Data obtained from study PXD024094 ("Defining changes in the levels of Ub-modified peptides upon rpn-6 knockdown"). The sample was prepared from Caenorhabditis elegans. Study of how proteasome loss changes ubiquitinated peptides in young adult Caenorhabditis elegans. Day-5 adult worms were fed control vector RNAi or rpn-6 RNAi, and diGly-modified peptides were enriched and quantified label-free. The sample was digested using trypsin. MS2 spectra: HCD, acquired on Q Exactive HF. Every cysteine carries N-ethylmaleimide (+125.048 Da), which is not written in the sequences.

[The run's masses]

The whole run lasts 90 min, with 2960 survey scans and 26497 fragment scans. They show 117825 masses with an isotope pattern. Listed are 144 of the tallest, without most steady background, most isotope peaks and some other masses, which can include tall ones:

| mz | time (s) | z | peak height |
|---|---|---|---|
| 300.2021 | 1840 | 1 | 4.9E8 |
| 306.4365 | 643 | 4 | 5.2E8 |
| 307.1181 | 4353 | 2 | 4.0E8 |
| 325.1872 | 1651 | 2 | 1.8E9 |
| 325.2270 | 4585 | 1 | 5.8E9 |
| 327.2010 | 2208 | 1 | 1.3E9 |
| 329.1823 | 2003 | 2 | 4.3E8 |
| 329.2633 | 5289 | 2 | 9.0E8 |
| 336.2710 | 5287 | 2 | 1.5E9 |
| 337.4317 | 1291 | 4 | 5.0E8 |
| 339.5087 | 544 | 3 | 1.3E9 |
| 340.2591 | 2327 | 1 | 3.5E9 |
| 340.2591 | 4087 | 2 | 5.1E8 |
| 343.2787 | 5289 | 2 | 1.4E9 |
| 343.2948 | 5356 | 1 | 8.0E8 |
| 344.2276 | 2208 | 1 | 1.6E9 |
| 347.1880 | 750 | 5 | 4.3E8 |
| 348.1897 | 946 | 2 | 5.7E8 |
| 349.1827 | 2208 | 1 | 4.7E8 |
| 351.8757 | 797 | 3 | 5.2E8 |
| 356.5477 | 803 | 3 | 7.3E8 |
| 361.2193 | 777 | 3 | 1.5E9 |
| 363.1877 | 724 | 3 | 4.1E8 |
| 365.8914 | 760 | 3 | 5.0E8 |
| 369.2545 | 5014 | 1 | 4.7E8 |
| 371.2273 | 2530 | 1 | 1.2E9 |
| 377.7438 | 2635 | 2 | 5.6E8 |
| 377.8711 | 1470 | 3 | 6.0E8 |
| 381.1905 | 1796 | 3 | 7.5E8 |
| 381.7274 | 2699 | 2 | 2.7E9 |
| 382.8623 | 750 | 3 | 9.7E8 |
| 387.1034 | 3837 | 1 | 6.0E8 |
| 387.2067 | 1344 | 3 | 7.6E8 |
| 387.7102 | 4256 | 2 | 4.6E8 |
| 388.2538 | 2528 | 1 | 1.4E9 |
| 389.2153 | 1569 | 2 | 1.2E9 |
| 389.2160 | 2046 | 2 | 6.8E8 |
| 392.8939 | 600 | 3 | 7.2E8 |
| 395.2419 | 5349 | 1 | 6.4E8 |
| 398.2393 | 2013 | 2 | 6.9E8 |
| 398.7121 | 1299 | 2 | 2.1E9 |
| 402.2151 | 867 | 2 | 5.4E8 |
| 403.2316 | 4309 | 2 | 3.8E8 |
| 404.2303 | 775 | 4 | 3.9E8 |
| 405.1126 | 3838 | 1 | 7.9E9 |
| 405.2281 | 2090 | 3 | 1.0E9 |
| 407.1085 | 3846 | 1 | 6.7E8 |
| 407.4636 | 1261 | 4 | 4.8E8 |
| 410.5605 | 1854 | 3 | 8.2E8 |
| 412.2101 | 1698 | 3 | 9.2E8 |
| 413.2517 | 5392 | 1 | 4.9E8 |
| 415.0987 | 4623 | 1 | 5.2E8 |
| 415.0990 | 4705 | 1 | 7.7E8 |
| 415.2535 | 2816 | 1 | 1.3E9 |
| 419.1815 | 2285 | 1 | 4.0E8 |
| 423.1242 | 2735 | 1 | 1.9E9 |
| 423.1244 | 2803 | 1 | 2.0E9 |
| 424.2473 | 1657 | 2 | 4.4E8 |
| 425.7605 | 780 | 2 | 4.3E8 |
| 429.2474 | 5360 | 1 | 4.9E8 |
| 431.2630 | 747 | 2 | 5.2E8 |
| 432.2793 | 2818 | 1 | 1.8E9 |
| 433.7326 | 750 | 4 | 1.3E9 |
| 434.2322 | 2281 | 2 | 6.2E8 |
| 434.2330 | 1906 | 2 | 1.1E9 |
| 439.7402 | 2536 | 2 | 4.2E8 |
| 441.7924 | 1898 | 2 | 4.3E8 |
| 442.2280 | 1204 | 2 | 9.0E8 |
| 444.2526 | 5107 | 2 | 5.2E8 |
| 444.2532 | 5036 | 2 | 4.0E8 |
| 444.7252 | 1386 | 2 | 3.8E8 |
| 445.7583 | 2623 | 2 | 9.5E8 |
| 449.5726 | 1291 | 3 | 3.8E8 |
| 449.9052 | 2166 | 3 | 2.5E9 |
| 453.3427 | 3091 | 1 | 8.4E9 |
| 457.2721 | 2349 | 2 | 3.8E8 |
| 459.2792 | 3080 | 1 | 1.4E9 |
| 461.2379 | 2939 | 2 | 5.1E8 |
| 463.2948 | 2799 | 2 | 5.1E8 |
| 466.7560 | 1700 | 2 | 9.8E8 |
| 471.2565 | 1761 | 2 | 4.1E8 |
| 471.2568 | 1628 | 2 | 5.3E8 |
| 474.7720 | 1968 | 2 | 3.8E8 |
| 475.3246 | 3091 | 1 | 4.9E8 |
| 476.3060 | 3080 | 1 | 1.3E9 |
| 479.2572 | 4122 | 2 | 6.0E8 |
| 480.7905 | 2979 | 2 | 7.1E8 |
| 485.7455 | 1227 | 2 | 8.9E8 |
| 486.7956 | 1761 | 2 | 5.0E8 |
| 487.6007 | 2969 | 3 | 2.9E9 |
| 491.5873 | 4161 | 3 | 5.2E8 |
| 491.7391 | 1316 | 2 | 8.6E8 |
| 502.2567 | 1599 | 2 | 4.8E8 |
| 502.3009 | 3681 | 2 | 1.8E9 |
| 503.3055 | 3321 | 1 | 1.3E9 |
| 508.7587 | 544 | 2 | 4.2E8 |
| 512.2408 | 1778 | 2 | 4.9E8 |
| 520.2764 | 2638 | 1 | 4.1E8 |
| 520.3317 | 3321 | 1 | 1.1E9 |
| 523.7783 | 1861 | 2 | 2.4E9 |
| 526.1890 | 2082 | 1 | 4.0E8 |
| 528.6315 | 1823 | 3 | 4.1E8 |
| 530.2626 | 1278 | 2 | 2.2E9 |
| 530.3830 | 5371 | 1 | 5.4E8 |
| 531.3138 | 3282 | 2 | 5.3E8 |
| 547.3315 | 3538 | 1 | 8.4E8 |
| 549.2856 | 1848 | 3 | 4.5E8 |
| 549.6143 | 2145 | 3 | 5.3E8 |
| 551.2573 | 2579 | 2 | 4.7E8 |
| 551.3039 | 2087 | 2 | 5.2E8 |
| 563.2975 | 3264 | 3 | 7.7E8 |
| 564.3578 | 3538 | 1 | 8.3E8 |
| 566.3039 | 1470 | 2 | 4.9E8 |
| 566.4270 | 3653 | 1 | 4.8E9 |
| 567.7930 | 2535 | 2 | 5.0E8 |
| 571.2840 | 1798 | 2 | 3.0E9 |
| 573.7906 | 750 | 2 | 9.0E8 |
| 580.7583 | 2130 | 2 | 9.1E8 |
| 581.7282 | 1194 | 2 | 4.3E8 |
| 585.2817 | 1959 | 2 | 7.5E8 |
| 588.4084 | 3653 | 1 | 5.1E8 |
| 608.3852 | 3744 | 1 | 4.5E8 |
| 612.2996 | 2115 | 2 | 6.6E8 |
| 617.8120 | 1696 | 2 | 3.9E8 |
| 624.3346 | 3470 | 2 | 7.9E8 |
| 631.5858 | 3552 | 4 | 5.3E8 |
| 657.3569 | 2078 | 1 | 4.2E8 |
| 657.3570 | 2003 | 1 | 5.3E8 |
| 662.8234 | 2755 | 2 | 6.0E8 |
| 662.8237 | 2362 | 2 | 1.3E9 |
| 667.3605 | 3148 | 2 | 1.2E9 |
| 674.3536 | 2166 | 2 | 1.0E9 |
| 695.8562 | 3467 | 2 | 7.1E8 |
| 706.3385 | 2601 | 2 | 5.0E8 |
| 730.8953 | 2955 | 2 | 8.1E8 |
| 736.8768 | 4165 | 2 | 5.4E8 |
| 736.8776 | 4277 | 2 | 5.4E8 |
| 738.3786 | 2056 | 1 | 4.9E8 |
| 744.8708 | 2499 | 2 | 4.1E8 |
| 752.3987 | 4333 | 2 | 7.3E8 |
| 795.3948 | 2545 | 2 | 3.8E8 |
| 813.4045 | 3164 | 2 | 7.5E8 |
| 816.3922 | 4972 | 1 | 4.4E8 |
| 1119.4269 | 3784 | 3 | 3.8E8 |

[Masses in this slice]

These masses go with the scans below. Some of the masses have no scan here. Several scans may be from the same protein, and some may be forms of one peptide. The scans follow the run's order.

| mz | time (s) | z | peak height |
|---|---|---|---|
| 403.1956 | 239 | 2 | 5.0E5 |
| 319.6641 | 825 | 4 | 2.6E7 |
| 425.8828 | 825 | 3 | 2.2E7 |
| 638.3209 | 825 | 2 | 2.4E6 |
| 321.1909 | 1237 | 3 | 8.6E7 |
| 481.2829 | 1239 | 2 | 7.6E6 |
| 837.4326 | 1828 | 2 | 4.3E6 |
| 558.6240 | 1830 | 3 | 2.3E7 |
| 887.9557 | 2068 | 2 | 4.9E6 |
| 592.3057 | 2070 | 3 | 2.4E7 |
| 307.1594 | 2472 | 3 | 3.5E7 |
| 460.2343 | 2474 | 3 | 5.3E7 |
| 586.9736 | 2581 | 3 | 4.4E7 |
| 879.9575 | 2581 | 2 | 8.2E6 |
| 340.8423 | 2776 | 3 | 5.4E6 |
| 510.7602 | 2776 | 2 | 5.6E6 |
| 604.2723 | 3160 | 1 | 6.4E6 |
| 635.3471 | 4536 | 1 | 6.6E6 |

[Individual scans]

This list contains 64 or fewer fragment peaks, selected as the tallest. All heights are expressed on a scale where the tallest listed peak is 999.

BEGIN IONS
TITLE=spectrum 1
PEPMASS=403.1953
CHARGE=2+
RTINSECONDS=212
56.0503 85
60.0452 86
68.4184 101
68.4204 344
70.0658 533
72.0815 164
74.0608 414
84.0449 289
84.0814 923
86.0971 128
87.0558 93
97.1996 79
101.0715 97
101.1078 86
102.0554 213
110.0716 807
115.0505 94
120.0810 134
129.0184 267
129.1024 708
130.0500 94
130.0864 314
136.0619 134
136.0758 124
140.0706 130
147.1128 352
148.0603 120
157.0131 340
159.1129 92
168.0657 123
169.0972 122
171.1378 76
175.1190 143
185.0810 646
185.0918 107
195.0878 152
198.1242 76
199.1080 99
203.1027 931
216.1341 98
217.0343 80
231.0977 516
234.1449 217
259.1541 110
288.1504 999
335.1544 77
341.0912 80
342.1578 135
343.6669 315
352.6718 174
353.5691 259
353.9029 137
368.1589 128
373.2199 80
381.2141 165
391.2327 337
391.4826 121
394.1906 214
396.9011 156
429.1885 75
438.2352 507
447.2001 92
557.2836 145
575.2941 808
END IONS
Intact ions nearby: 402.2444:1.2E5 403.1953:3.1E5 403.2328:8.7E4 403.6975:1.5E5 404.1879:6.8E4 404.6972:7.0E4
Ions assigned: 147.1128 [y1 +K], 234.1449 [y2 +S], 381.2141 [y3 +F], 438.2352 [y4 +G], 575.2941 [y5 +H], 288.1504 [y5^2], 352.6718 [y6^2 +E], 231.0977 [b2 +TE], 368.1589 [b3 +H], 129.1024 [y1-H2O], 130.0864 [y1-NH3], 216.1341 [y2-H2O], 557.2836 [y5-H2O], 343.6669 [y6-H2O^2], 74.0608 [a1], 203.1027 [a2], 394.1906 [prec-H2O^2], 195.0878 [int(HG)], 342.1578 [int(HGF)], 429.1885 [int(HGFS)], 60.0452 [imm S], 84.0449 [imm E-H2O], 84.0814 [imm K-NH3], 101.1078 [imm K], 102.0554 [imm E], 110.0716 [imm H], 120.0810 [imm F]
Top candidate: TEHGFSK
Match confidence: 99%

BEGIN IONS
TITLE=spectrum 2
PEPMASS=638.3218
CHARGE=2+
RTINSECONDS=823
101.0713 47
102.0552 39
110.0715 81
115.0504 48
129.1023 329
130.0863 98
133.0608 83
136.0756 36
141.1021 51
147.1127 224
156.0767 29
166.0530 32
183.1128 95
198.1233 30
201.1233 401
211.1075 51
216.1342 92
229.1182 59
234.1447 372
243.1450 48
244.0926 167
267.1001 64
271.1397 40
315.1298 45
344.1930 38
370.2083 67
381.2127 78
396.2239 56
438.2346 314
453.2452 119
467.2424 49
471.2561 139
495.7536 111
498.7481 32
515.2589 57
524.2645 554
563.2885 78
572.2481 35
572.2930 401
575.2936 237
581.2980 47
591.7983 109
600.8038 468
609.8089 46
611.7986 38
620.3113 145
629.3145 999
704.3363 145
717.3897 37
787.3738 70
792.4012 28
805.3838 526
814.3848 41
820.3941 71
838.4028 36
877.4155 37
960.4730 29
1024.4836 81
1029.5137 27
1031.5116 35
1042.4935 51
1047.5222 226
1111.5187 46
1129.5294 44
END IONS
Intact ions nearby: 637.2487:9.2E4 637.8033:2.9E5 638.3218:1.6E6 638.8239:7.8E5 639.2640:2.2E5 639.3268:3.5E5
Against scan 1, the neutral mass is about 470.25 Da heavier. The peaks in common include scan 1's y1, y2, y3, y4 and y5. Moved by the same mass: that scan's b3 to 838.4028 (b6 here).
Ions assigned: 147.1127 [y1 +K], 234.1447 [y2 +S], 381.2127 [y3 +F], 438.2346 [y4 +G], 575.2936 [y5 +H], 704.3363 [y6 +E], 805.3838 [y7 +T], 1047.5222 [y8 +K(gg)], 524.2645 [y8^2], 229.1182 [b2 +EV], 471.2561 [b3 +K(gg)], 838.4028 [b6 +TEH], 1042.4935 [b8 +GF], 1129.5294 [b9 +S], 129.1023 [y1-H2O], 130.0863 [y1-NH3], 216.1342 [y2-H2O], 787.3738 [y7-H2O], 1029.5137 [y8-H2O], 515.2589 [y8-H2O^2], 211.1075 [b2-H2O], 453.2452 [b3-H2O], 820.3941 [b6-H2O], 877.4155 [b7-H2O], 1024.4836 [b8-H2O], 1111.5187 [b9-H2O], 102.0552 [a1], 201.1233 [a2], 629.3145 [prec-H2O^2], 344.1930 [int(K(gg)T)], 110.0715 [imm H]
Top candidate: EVK(gg)TEHGFSK
Match confidence: 99%

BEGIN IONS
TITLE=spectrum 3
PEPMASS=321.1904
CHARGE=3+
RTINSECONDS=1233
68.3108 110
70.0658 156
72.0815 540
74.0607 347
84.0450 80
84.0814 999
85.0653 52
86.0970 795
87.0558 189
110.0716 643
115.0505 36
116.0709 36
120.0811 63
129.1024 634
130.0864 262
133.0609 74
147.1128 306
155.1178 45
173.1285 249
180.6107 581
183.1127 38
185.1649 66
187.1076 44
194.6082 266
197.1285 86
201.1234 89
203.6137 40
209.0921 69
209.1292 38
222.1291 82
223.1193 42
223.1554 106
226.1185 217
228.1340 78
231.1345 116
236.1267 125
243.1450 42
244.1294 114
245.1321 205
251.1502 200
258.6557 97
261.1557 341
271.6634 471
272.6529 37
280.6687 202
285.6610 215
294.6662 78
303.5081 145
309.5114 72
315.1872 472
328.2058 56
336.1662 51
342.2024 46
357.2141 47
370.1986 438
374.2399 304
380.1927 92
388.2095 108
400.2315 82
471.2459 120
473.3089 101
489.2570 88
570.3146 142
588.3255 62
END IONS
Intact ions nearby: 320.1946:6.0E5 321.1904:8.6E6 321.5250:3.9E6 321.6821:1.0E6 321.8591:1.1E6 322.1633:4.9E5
Ions assigned: 147.1128 [y1 +K], 74.0607 [y1^2], 261.1557 [y2 +N], 374.2399 [y3 +I], 473.3089 [y4 +V], 251.1502 [b2 +HI], 388.2095 [b3 +H], 194.6082 [b3^2], 489.2570 [b4 +T], 245.1321 [b4^2], 588.3255 [b5 +V], 294.6662 [b5^2], 129.1024 [y1-H2O], 130.0864 [y1-NH3], 243.1450 [y2-H2O], 244.1294 [y2-NH3], 357.2141 [y3-NH3], 370.1986 [b3-H2O], 471.2459 [b4-H2O], 236.1267 [b4-H2O^2], 570.3146 [b5-H2O], 285.6610 [b5-H2O^2], 342.2024 [b6-H2O^2], 223.1554 [a2], 315.1872 [prec-H2O^3], 173.1285 [int(TV-CO)], 183.1127 [int(TV-H2O)], 201.1234 [int(TV)], 228.1340 [int(IN)], 72.0815 [imm V], 84.0814 [imm K-NH3], 86.0970 [imm L/I], 87.0558 [imm N], 110.0716 [imm H]
Top candidate: HIHTVINK
Match confidence: 99%

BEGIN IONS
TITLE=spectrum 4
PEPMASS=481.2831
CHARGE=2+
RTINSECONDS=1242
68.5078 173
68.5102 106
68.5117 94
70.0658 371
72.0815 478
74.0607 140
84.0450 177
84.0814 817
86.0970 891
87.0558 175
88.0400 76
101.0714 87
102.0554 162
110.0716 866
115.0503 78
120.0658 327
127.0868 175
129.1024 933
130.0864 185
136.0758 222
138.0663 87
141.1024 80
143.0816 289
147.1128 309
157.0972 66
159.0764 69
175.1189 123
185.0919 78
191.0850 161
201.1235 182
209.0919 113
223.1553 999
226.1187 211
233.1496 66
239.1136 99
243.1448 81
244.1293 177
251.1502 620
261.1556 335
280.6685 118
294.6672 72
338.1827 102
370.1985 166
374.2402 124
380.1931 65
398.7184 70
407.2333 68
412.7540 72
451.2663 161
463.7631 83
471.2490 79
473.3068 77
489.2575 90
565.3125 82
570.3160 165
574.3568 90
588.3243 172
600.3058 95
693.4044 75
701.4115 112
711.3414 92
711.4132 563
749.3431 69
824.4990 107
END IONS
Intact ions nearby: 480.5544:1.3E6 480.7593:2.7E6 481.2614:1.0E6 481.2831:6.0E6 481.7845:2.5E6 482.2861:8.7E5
Same neutral mass as scan 3, in a different charge state and at about the same time. The peaks in common include scan 3's b2, b4, b5, b5^2, y1, y2, y3 and y4.
Ions assigned: 147.1128 [y1 +K], 261.1556 [y2 +N], 374.2402 [y3 +I], 473.3068 [y4 +V], 574.3568 [y5 +T], 711.4132 [y6 +H], 824.4990 [y7 +I], 412.7540 [y7^2], 251.1502 [b2 +HI], 489.2575 [b4 +HT], 588.3243 [b5 +V], 294.6672 [b5^2], 701.4115 [b6 +I], 129.1024 [y1-H2O], 130.0864 [y1-NH3], 243.1448 [y2-H2O], 244.1293 [y2-NH3], 693.4044 [y6-H2O], 370.1985 [b3-H2O], 471.2490 [b4-H2O], 570.3160 [b5-H2O], 223.1553 [a2], 201.1235 [int(TV)], 239.1136 [int(HT)], 338.1827 [int(HTV)], 451.2663 [int(IHTV)], 72.0815 [imm V], 74.0607 [imm T], 84.0814 [imm K-NH3], 86.0970 [imm L/I], 87.0558 [imm N], 110.0716 [imm H]
Top candidate: HIHTVINK
Match confidence: 99%

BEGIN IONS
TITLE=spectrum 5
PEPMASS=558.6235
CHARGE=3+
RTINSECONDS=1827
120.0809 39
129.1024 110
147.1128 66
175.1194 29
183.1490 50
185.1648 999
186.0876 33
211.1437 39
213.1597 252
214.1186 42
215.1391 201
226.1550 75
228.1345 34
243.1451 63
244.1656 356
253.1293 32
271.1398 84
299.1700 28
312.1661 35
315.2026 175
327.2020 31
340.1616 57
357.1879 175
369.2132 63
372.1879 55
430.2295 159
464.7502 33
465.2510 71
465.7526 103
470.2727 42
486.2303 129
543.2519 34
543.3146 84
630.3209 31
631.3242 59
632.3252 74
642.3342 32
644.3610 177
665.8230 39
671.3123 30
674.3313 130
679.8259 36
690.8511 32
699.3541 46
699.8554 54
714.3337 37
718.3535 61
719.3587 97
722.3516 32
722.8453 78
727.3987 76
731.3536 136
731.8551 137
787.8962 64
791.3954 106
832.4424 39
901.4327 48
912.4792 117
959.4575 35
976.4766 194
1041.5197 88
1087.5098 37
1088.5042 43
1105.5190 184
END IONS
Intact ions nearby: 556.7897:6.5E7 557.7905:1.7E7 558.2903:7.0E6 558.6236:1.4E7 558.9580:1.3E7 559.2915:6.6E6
Ions assigned: 147.1128 [y1 +K], 244.1656 [y2 +P], 315.2026 [y3 +A], 430.2295 [y4 +D], 543.3146 [y5 +I], 644.3610 [y6 +T], 791.3954 [y7 +M(ox)], 976.4766 [y9 +GQ], 1105.5190 [y10 +E], 674.3313 [y11^2 +K(gg)], 731.3536 [y12^2 +N], 787.8962 [y13^2 +I], 213.1597 [b2 +VI], 327.2020 [b3 +N], 129.1024 [y1-H2O], 226.1550 [y2-H2O], 727.3987 [y7-CH4SO], 912.4792 [y9-CH4SO], 959.4575 [y9-NH3], 1041.5197 [y10-CH4SO], 1087.5098 [y10-H2O], 642.3342 [y11-CH4SO^2], 665.8230 [y11-NH3^2], 699.3541 [y12-CH4SO^2], 722.3516 [y12-H2O^2], 722.8453 [y12-NH3^2], 185.1648 [a2], 186.0876 [int(GQ)], 215.1391 [int(TI)], 228.1345 [int(IN)], 357.1879 [int(NK(gg))], 372.1879 [int(K(gg)E)], 470.2727 [int(INK(gg))], 486.2303 [int(NK(gg)E)], 543.2519 [int(NK(gg)EG)], 699.8554 [y12-CH4SO^2 M+1], 731.8551 [y12^2 M+1], 1088.5042 [y10-H2O M+1]
Top candidate: VINK(gg)EGQM(ox)TIDAPK
Match confidence: 99%

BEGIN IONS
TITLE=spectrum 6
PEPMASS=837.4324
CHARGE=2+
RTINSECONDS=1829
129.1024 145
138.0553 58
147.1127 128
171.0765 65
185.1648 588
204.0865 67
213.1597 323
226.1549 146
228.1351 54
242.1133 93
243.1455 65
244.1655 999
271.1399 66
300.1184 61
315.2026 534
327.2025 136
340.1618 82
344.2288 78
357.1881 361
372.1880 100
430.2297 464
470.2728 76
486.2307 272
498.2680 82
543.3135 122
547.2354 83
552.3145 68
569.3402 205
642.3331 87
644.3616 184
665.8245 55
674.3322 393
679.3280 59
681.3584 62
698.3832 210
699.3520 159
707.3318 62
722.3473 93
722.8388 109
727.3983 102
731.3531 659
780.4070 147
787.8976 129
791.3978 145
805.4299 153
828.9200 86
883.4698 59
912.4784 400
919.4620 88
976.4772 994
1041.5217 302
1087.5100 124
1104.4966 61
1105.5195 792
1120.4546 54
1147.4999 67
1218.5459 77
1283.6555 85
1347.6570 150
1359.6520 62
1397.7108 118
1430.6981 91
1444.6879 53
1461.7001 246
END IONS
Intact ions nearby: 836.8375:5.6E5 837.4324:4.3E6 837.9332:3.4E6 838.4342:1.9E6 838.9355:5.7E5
The same neutral mass as scan 5, at another charge and at about the same time. Shared peaks include scan 5's y5, y6, y7, y9, y10, y11^2, y12^2 and y13^2.
Ions assigned: 147.1127 [y1 +K], 244.1655 [y2 +P], 315.2026 [y3 +A], 430.2297 [y4 +D], 543.3135 [y5 +I], 644.3616 [y6 +T], 791.3978 [y7 +M(ox)], 919.4620 [y8 +Q], 976.4772 [y9 +G], 1105.5195 [y10 +E], 1347.6570 [y11 +K(gg)], 674.3322 [y11^2], 1461.7001 [y12 +N], 731.3531 [y12^2], 787.8976 [y13^2 +I], 213.1597 [b2 +VI], 327.2025 [b3 +N], 569.3402 [b4 +K(gg)], 698.3832 [b5 +E], 883.4698 [b7 +GQ], 1359.6520 [b11], 1430.6981 [b12 +A], 129.1024 [y1-H2O], 226.1549 [y2-H2O], 727.3983 [y7-CH4SO], 912.4784 [y9-CH4SO], 1041.5217 [y10-CH4SO], 1087.5100 [y10-H2O], 1283.6555 [y11-CH4SO], 642.3331 [y11-CH4SO^2], 665.8245 [y11-NH3^2], 1397.7108 [y12-CH4SO], 699.3520 [y12-CH4SO^2], 722.3473 [y12-H2O^2], 722.8388 [y12-NH3^2], 552.3145 [b4-NH3], 681.3584 [b5-NH3], 707.3318 [b12-NH3^2], 185.1648 [a2], 805.4299 [prec-CH4SO^2], 828.9200 [prec-NH3^2], 228.1351 [int(IN)], 357.1881 [int(NK(gg))], 372.1880 [int(K(gg)E)], 470.2728 [int(INK(gg))], 486.2307 [int(NK(gg)E)]
Top candidate: VINK(gg)EGQM(ox)TIDAPK
Match confidence: 99%

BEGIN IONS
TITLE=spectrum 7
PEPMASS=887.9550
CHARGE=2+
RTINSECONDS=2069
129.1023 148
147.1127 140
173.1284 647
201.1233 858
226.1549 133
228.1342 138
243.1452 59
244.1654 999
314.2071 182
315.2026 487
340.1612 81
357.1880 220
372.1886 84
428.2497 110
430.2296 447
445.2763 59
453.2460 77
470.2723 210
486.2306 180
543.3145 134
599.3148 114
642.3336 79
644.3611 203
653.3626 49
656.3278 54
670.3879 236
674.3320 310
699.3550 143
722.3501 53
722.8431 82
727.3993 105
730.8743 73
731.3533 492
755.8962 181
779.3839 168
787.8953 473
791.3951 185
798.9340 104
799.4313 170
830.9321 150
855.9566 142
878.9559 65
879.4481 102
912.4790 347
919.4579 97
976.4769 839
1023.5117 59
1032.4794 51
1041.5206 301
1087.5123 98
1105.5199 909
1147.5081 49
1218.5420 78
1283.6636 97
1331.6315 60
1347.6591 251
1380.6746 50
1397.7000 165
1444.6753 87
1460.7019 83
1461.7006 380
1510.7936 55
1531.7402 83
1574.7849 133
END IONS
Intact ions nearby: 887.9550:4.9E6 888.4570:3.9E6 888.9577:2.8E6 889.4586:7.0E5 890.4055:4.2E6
Relative to scan 6, this peptide measures about 101.05 Da heavier. Recurring here: that scan's y8, y9, y10, y11, y11^2, y12, y12^2 and y13^2. Shifted by that mass: that scan's b2 to 314.2071 (b3 here), b3 to 428.2497 (b4 here), b4 to 670.3879 (b5 here), b5 to 799.4313 (b6 here), b11 to 1460.7019 (b12 here).
Ions assigned: 147.1127 [y1 +K], 244.1654 [y2 +P], 315.2026 [y3 +A], 430.2296 [y4 +D], 543.3145 [y5 +I], 644.3611 [y6 +T], 791.3951 [y7 +M(ox)], 919.4579 [y8 +Q], 976.4769 [y9 +G], 1105.5199 [y10 +E], 1347.6591 [y11 +K(gg)], 674.3320 [y11^2], 1461.7006 [y12 +N], 731.3533 [y12^2], 1574.7849 [y13 +I], 787.8953 [y13^2], 201.1233 [b2 +TV], 314.2071 [b3 +I], 428.2497 [b4 +N], 670.3879 [b5 +K(gg)], 799.4313 [b6 +E], 1460.7019 [b12], 1531.7402 [b13 +A], 129.1023 [y1-H2O], 226.1549 [y2-H2O], 727.3993 [y7-CH4SO], 912.4790 [y9-CH4SO], 1041.5206 [y10-CH4SO], 1087.5123 [y10-H2O], 1283.6636 [y11-CH4SO], 642.3336 [y11-CH4SO^2], 1397.7000 [y12-CH4SO], 1444.6753 [y12-NH3], 699.3550 [y12-CH4SO^2], 722.8431 [y12-NH3^2], 1510.7936 [y13-CH4SO], 755.8962 [y13-CH4SO^2], 779.3839 [y13-NH3^2], 653.3626 [b5-NH3], 173.1284 [a2], 855.9566 [prec-CH4SO^2], 878.9559 [prec-H2O^2], 879.4481 [prec-NH3^2], 228.1342 [int(IN)], 357.1880 [int(NK(gg))], 372.1886 [int(K(gg)E)], 470.2723 [int(INK(gg))], 486.2306 [int(NK(gg)E)], 599.3148 [int(INK(gg)E)]
Top candidate: TVINK(gg)EGQM(ox)TIDAPK
Match confidence: 99%

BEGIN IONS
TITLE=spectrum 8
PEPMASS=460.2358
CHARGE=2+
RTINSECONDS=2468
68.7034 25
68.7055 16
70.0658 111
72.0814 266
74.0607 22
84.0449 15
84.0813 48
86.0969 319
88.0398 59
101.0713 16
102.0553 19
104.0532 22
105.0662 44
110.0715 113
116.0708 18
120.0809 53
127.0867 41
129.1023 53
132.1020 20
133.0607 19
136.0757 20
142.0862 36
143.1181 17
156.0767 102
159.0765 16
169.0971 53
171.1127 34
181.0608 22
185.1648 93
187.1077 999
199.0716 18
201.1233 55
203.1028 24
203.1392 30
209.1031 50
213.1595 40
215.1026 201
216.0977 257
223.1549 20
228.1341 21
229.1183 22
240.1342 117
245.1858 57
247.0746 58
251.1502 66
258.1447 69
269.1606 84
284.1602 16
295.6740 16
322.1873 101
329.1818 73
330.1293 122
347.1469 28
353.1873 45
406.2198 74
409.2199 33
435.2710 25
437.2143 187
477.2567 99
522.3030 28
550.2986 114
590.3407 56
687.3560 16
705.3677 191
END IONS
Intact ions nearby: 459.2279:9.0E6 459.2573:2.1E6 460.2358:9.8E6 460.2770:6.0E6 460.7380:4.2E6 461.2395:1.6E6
Ions assigned: 156.0767 [y1 +H], 269.1606 [y2 +I], 406.2198 [y3 +H], 477.2567 [y4 +A], 590.3407 [y5 +L], 295.6740 [y5^2], 705.3677 [y6 +D], 353.1873 [y6^2], 215.1026 [b2 +DV], 330.1293 [b3 +D], 251.1502 [y2-H2O], 687.3560 [y6-H2O], 88.0398 [a1], 187.1077 [a2], 201.1233 [int(DL-CO)], 209.1031 [int(AH)], 229.1183 [int(DL)], 322.1873 [int(LAH)], 435.2710 [int(LAHI)], 437.2143 [int(DLAH)], 72.0814 [imm V], 86.0969 [imm L/I], 110.0715 [imm H]
Top candidate: DVDLAHIH
Match confidence: 99%

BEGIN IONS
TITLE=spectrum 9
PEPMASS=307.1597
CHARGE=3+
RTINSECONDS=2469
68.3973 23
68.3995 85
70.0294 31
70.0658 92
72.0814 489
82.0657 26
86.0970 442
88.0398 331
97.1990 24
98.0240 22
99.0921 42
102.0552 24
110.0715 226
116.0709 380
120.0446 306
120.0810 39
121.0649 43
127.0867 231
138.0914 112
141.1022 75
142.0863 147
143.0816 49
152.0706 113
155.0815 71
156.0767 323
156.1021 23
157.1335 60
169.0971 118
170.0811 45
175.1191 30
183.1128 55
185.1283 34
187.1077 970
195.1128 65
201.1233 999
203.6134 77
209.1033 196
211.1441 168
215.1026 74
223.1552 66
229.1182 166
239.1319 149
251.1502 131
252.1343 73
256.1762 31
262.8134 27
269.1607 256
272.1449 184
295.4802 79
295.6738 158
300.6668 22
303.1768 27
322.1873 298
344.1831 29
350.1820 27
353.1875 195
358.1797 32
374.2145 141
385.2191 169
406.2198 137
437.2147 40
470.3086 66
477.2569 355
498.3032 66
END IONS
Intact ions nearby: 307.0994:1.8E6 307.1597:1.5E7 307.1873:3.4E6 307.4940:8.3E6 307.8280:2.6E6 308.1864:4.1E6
Same neutral mass as scan 8, in a different charge state and at about the same time. Recurring here: scan 8's b2, y1, y2, y3, y4, y5^2 and y6^2.
Ions assigned: 156.0767 [y1 +H], 269.1607 [y2 +I], 406.2198 [y3 +H], 203.6134 [y3^2], 477.2569 [y4 +A], 239.1319 [y4^2], 295.6738 [y5^2 +L], 353.1875 [y6^2 +D], 215.1026 [b2 +DV], 251.1502 [y2-H2O], 344.1831 [y6-H2O^2], 88.0398 [a1], 187.1077 [a2], 157.1335 [int(LA-CO)], 185.1283 [int(LA)], 201.1233 [int(DL-CO)], 209.1033 [int(AH)], 229.1182 [int(DL)], 322.1873 [int(LAH)], 437.2147 [int(DLAH)], 72.0814 [imm V], 86.0970 [imm L/I], 110.0715 [imm H]
Top candidate: DVDLAHIH
Match confidence: 99%

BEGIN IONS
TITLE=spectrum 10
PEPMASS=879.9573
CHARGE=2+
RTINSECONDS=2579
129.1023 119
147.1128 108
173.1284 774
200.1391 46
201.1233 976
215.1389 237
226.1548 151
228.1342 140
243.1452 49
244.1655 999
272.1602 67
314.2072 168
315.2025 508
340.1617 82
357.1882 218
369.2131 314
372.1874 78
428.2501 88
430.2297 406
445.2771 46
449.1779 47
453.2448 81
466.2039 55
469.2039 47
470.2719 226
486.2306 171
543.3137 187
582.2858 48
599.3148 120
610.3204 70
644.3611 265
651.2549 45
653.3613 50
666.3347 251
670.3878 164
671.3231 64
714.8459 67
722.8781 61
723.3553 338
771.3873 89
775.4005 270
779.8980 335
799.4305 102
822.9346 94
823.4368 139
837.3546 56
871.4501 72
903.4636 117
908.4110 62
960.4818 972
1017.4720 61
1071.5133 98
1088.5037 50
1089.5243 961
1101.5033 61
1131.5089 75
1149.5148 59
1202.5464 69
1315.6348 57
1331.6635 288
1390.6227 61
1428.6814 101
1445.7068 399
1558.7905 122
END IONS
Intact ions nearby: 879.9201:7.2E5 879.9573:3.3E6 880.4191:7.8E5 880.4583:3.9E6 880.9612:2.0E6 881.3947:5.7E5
Compared with scan 7, the neutral mass is about 16.00 Da lighter. Recurring here: scan 7's b5, b6, y1, y2, y3, y4, y5 and y6. Shifted by that mass: that scan's y7 to 775.4005, y8 to 903.4636, y9 to 960.4818, y10 to 1089.5243, y11 to 1331.6635.
Ions assigned: 147.1128 [y1 +K], 244.1655 [y2 +P], 315.2025 [y3 +A], 430.2297 [y4 +D], 543.3137 [y5 +I], 644.3611 [y6 +T], 775.4005 [y7 +M], 903.4636 [y8 +Q], 960.4818 [y9 +G], 1089.5243 [y10 +E], 1331.6635 [y11 +K(gg)], 666.3347 [y11^2], 1445.7068 [y12 +N], 723.3553 [y12^2], 1558.7905 [y13 +I], 779.8980 [y13^2], 201.1233 [b2 +TV], 314.2072 [b3 +I], 428.2501 [b4 +N], 670.3878 [b5 +K(gg)], 799.4305 [b6 +E], 129.1023 [y1-H2O], 226.1548 [y2-H2O], 1071.5133 [y10-H2O], 1428.6814 [y12-NH3], 714.8459 [y12-NH3^2], 771.3873 [y13-NH3^2], 653.3613 [b5-NH3], 173.1284 [a2], 871.4501 [prec-NH3^2], 200.1391 [int(IN-CO)], 215.1389 [int(TI)], 228.1342 [int(IN)], 357.1882 [int(NK(gg))], 372.1874 [int(K(gg)E)], 470.2719 [int(INK(gg))], 486.2306 [int(NK(gg)E)], 599.3148 [int(INK(gg)E)]
Top candidate: TVINK(gg)EGQMTIDAPK
Match confidence: 99%

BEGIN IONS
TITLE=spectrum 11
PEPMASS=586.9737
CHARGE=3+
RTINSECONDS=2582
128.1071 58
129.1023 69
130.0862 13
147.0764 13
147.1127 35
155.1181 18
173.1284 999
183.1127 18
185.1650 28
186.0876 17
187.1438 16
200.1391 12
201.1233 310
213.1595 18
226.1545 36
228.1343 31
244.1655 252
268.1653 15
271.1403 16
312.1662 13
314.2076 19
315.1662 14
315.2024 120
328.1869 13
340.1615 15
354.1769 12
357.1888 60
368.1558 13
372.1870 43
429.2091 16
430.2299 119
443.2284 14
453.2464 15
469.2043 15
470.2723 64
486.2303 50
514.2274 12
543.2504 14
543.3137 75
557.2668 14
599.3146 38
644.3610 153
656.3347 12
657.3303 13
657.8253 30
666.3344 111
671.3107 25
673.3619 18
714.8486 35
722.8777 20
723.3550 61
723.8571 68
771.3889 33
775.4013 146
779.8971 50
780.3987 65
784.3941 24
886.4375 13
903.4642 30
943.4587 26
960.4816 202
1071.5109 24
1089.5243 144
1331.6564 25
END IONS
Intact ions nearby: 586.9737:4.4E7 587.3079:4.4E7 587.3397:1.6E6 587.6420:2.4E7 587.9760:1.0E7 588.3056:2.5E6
Same neutral mass as scan 10, in a different charge state and at about the same time. Shared peaks include that scan's y7, y8, y9, y10, y11, y11^2, y12^2 and y13^2.
Ions assigned: 147.1127 [y1 +K], 244.1655 [y2 +P], 315.2024 [y3 +A], 430.2299 [y4 +D], 543.3137 [y5 +I], 644.3610 [y6 +T], 775.4013 [y7 +M], 903.4642 [y8 +Q], 960.4816 [y9 +G], 1089.5243 [y10 +E], 1331.6564 [y11 +K(gg)], 666.3344 [y11^2], 723.3550 [y12^2 +N], 779.8971 [y13^2 +I], 201.1233 [b2 +TV], 314.2076 [b3 +I], 129.1023 [y1-H2O], 130.0862 [y1-NH3], 226.1545 [y2-H2O], 886.4375 [y8-NH3], 443.2284 [y8-H2O^2], 943.4587 [y9-NH3], 1071.5109 [y10-H2O], 657.3303 [y11-H2O^2], 657.8253 [y11-NH3^2], 714.8486 [y12-NH3^2], 771.3889 [y13-NH3^2], 183.1127 [b2-H2O], 656.3347 [b11-H2O^2], 173.1284 [a2], 185.1650 [int(VI-CO)], 186.0876 [int(GQ)], 200.1391 [int(IN-CO)], 213.1595 [int(VI)], 228.1343 [int(IN)], 354.1769 [int(K(gg)E-H2O)], 357.1888 [int(NK(gg))], 372.1870 [int(K(gg)E)], 429.2091 [int(K(gg)EG)], 470.2723 [int(INK(gg))], 486.2303 [int(NK(gg)E)], 543.2504 [int(NK(gg)EG)], 557.2668 [int(K(gg)EGQ)], 599.3146 [int(INK(gg)E)], 723.8571 [y12^2 M+1], 780.3987 [y13^2 M+1]
Top candidate: TVINK(gg)EGQMTIDAPK
Match confidence: 99%

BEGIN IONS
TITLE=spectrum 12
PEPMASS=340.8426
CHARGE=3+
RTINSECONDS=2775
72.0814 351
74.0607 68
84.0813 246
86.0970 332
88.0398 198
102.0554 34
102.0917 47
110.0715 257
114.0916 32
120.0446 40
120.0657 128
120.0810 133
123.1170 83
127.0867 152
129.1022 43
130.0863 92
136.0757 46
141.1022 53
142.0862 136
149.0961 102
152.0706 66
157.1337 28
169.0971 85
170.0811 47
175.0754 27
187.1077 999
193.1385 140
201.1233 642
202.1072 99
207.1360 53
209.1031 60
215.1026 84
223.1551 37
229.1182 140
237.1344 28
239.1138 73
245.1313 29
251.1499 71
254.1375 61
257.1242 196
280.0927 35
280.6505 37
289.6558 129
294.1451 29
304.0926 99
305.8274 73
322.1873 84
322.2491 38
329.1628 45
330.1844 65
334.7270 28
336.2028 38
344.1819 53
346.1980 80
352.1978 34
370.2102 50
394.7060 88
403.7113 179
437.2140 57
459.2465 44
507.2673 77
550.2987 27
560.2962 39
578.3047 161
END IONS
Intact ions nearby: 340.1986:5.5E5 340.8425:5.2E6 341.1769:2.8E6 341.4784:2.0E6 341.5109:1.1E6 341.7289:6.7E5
Against scan 9, this peptide measures about 101.05 Da heavier. Shared peaks include scan 9's b2. Shifted by that mass, divided by the ion's charge: that scan's y1 to 257.1242 (y2 here), y2 to 370.2102 (y3 here), y3 to 507.2673 (y4 here), y3^2 to 254.1375 (y4^2 here), y4 to 578.3047 (y5 here).
Ions assigned: 120.0657 [y1 +T], 257.1242 [y2 +H], 370.2102 [y3 +I], 507.2673 [y4 +H], 254.1375 [y4^2], 578.3047 [y5 +A], 289.6558 [y5^2], 346.1980 [y6^2 +L], 403.7113 [y7^2 +D], 215.1026 [b2 +DV], 102.0554 [y1-H2O], 239.1138 [y2-H2O], 352.1978 [y3-H2O], 245.1313 [y4-H2O^2], 560.2962 [y5-H2O], 280.6505 [y5-H2O^2], 394.7060 [y7-H2O^2], 88.0398 [a1], 187.1077 [a2], 201.1233 [int(DL-CO)], 209.1031 [int(AH)], 223.1551 [int(HI-CO)], 229.1182 [int(DL)], 251.1499 [int(HI)], 322.1873 [int(LAH)], 437.2140 [int(DLAH)], 459.2465 [int(AHIH)], 72.0814 [imm V], 74.0607 [imm T], 86.0970 [imm L/I], 110.0715 [imm H]
Top candidate: DVDLAHIHT
Match confidence: 99%

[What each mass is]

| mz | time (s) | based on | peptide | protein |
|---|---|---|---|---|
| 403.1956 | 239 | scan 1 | TEHGFSK | sip-1 |
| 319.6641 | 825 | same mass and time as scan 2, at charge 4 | EVK(gg)TEHGFSK | sip-1 |
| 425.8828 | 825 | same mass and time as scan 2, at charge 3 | EVK(gg)TEHGFSK | sip-1 |
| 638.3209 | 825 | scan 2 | EVK(gg)TEHGFSK | sip-1 |
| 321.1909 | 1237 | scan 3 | HIHTVINK | sip-1 |
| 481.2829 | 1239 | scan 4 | HIHTVINK | sip-1 |
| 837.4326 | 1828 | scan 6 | VINK(gg)EGQM(ox)TIDAPK | sip-1 |
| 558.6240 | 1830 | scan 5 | VINK(gg)EGQM(ox)TIDAPK | sip-1 |
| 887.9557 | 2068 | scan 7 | TVINK(gg)EGQM(ox)TIDAPK | sip-1 |
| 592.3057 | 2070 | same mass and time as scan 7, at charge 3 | TVINK(gg)EGQM(ox)TIDAPK | sip-1 |
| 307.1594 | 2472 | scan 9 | DVDLAHIH | sip-1 |
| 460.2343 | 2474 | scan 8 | DVDLAHIH | sip-1 |
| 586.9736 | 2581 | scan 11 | TVINK(gg)EGQMTIDAPK | sip-1 |
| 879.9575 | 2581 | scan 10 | TVINK(gg)EGQMTIDAPK | sip-1 |
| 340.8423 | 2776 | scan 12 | DVDLAHIHT | sip-1 |
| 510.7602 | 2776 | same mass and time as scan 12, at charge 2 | DVDLAHIHT | sip-1 |
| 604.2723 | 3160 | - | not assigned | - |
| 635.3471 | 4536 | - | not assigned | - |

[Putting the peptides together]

- Scans 1, 2, 3, 4, 5, 6, 7, 8, 9, 10, 11 and 12: 7 peptides of Stress-induced protein 1 (sip-1, Q20363). These scans cover residues 83-92 and 104-126 of its 159 residues.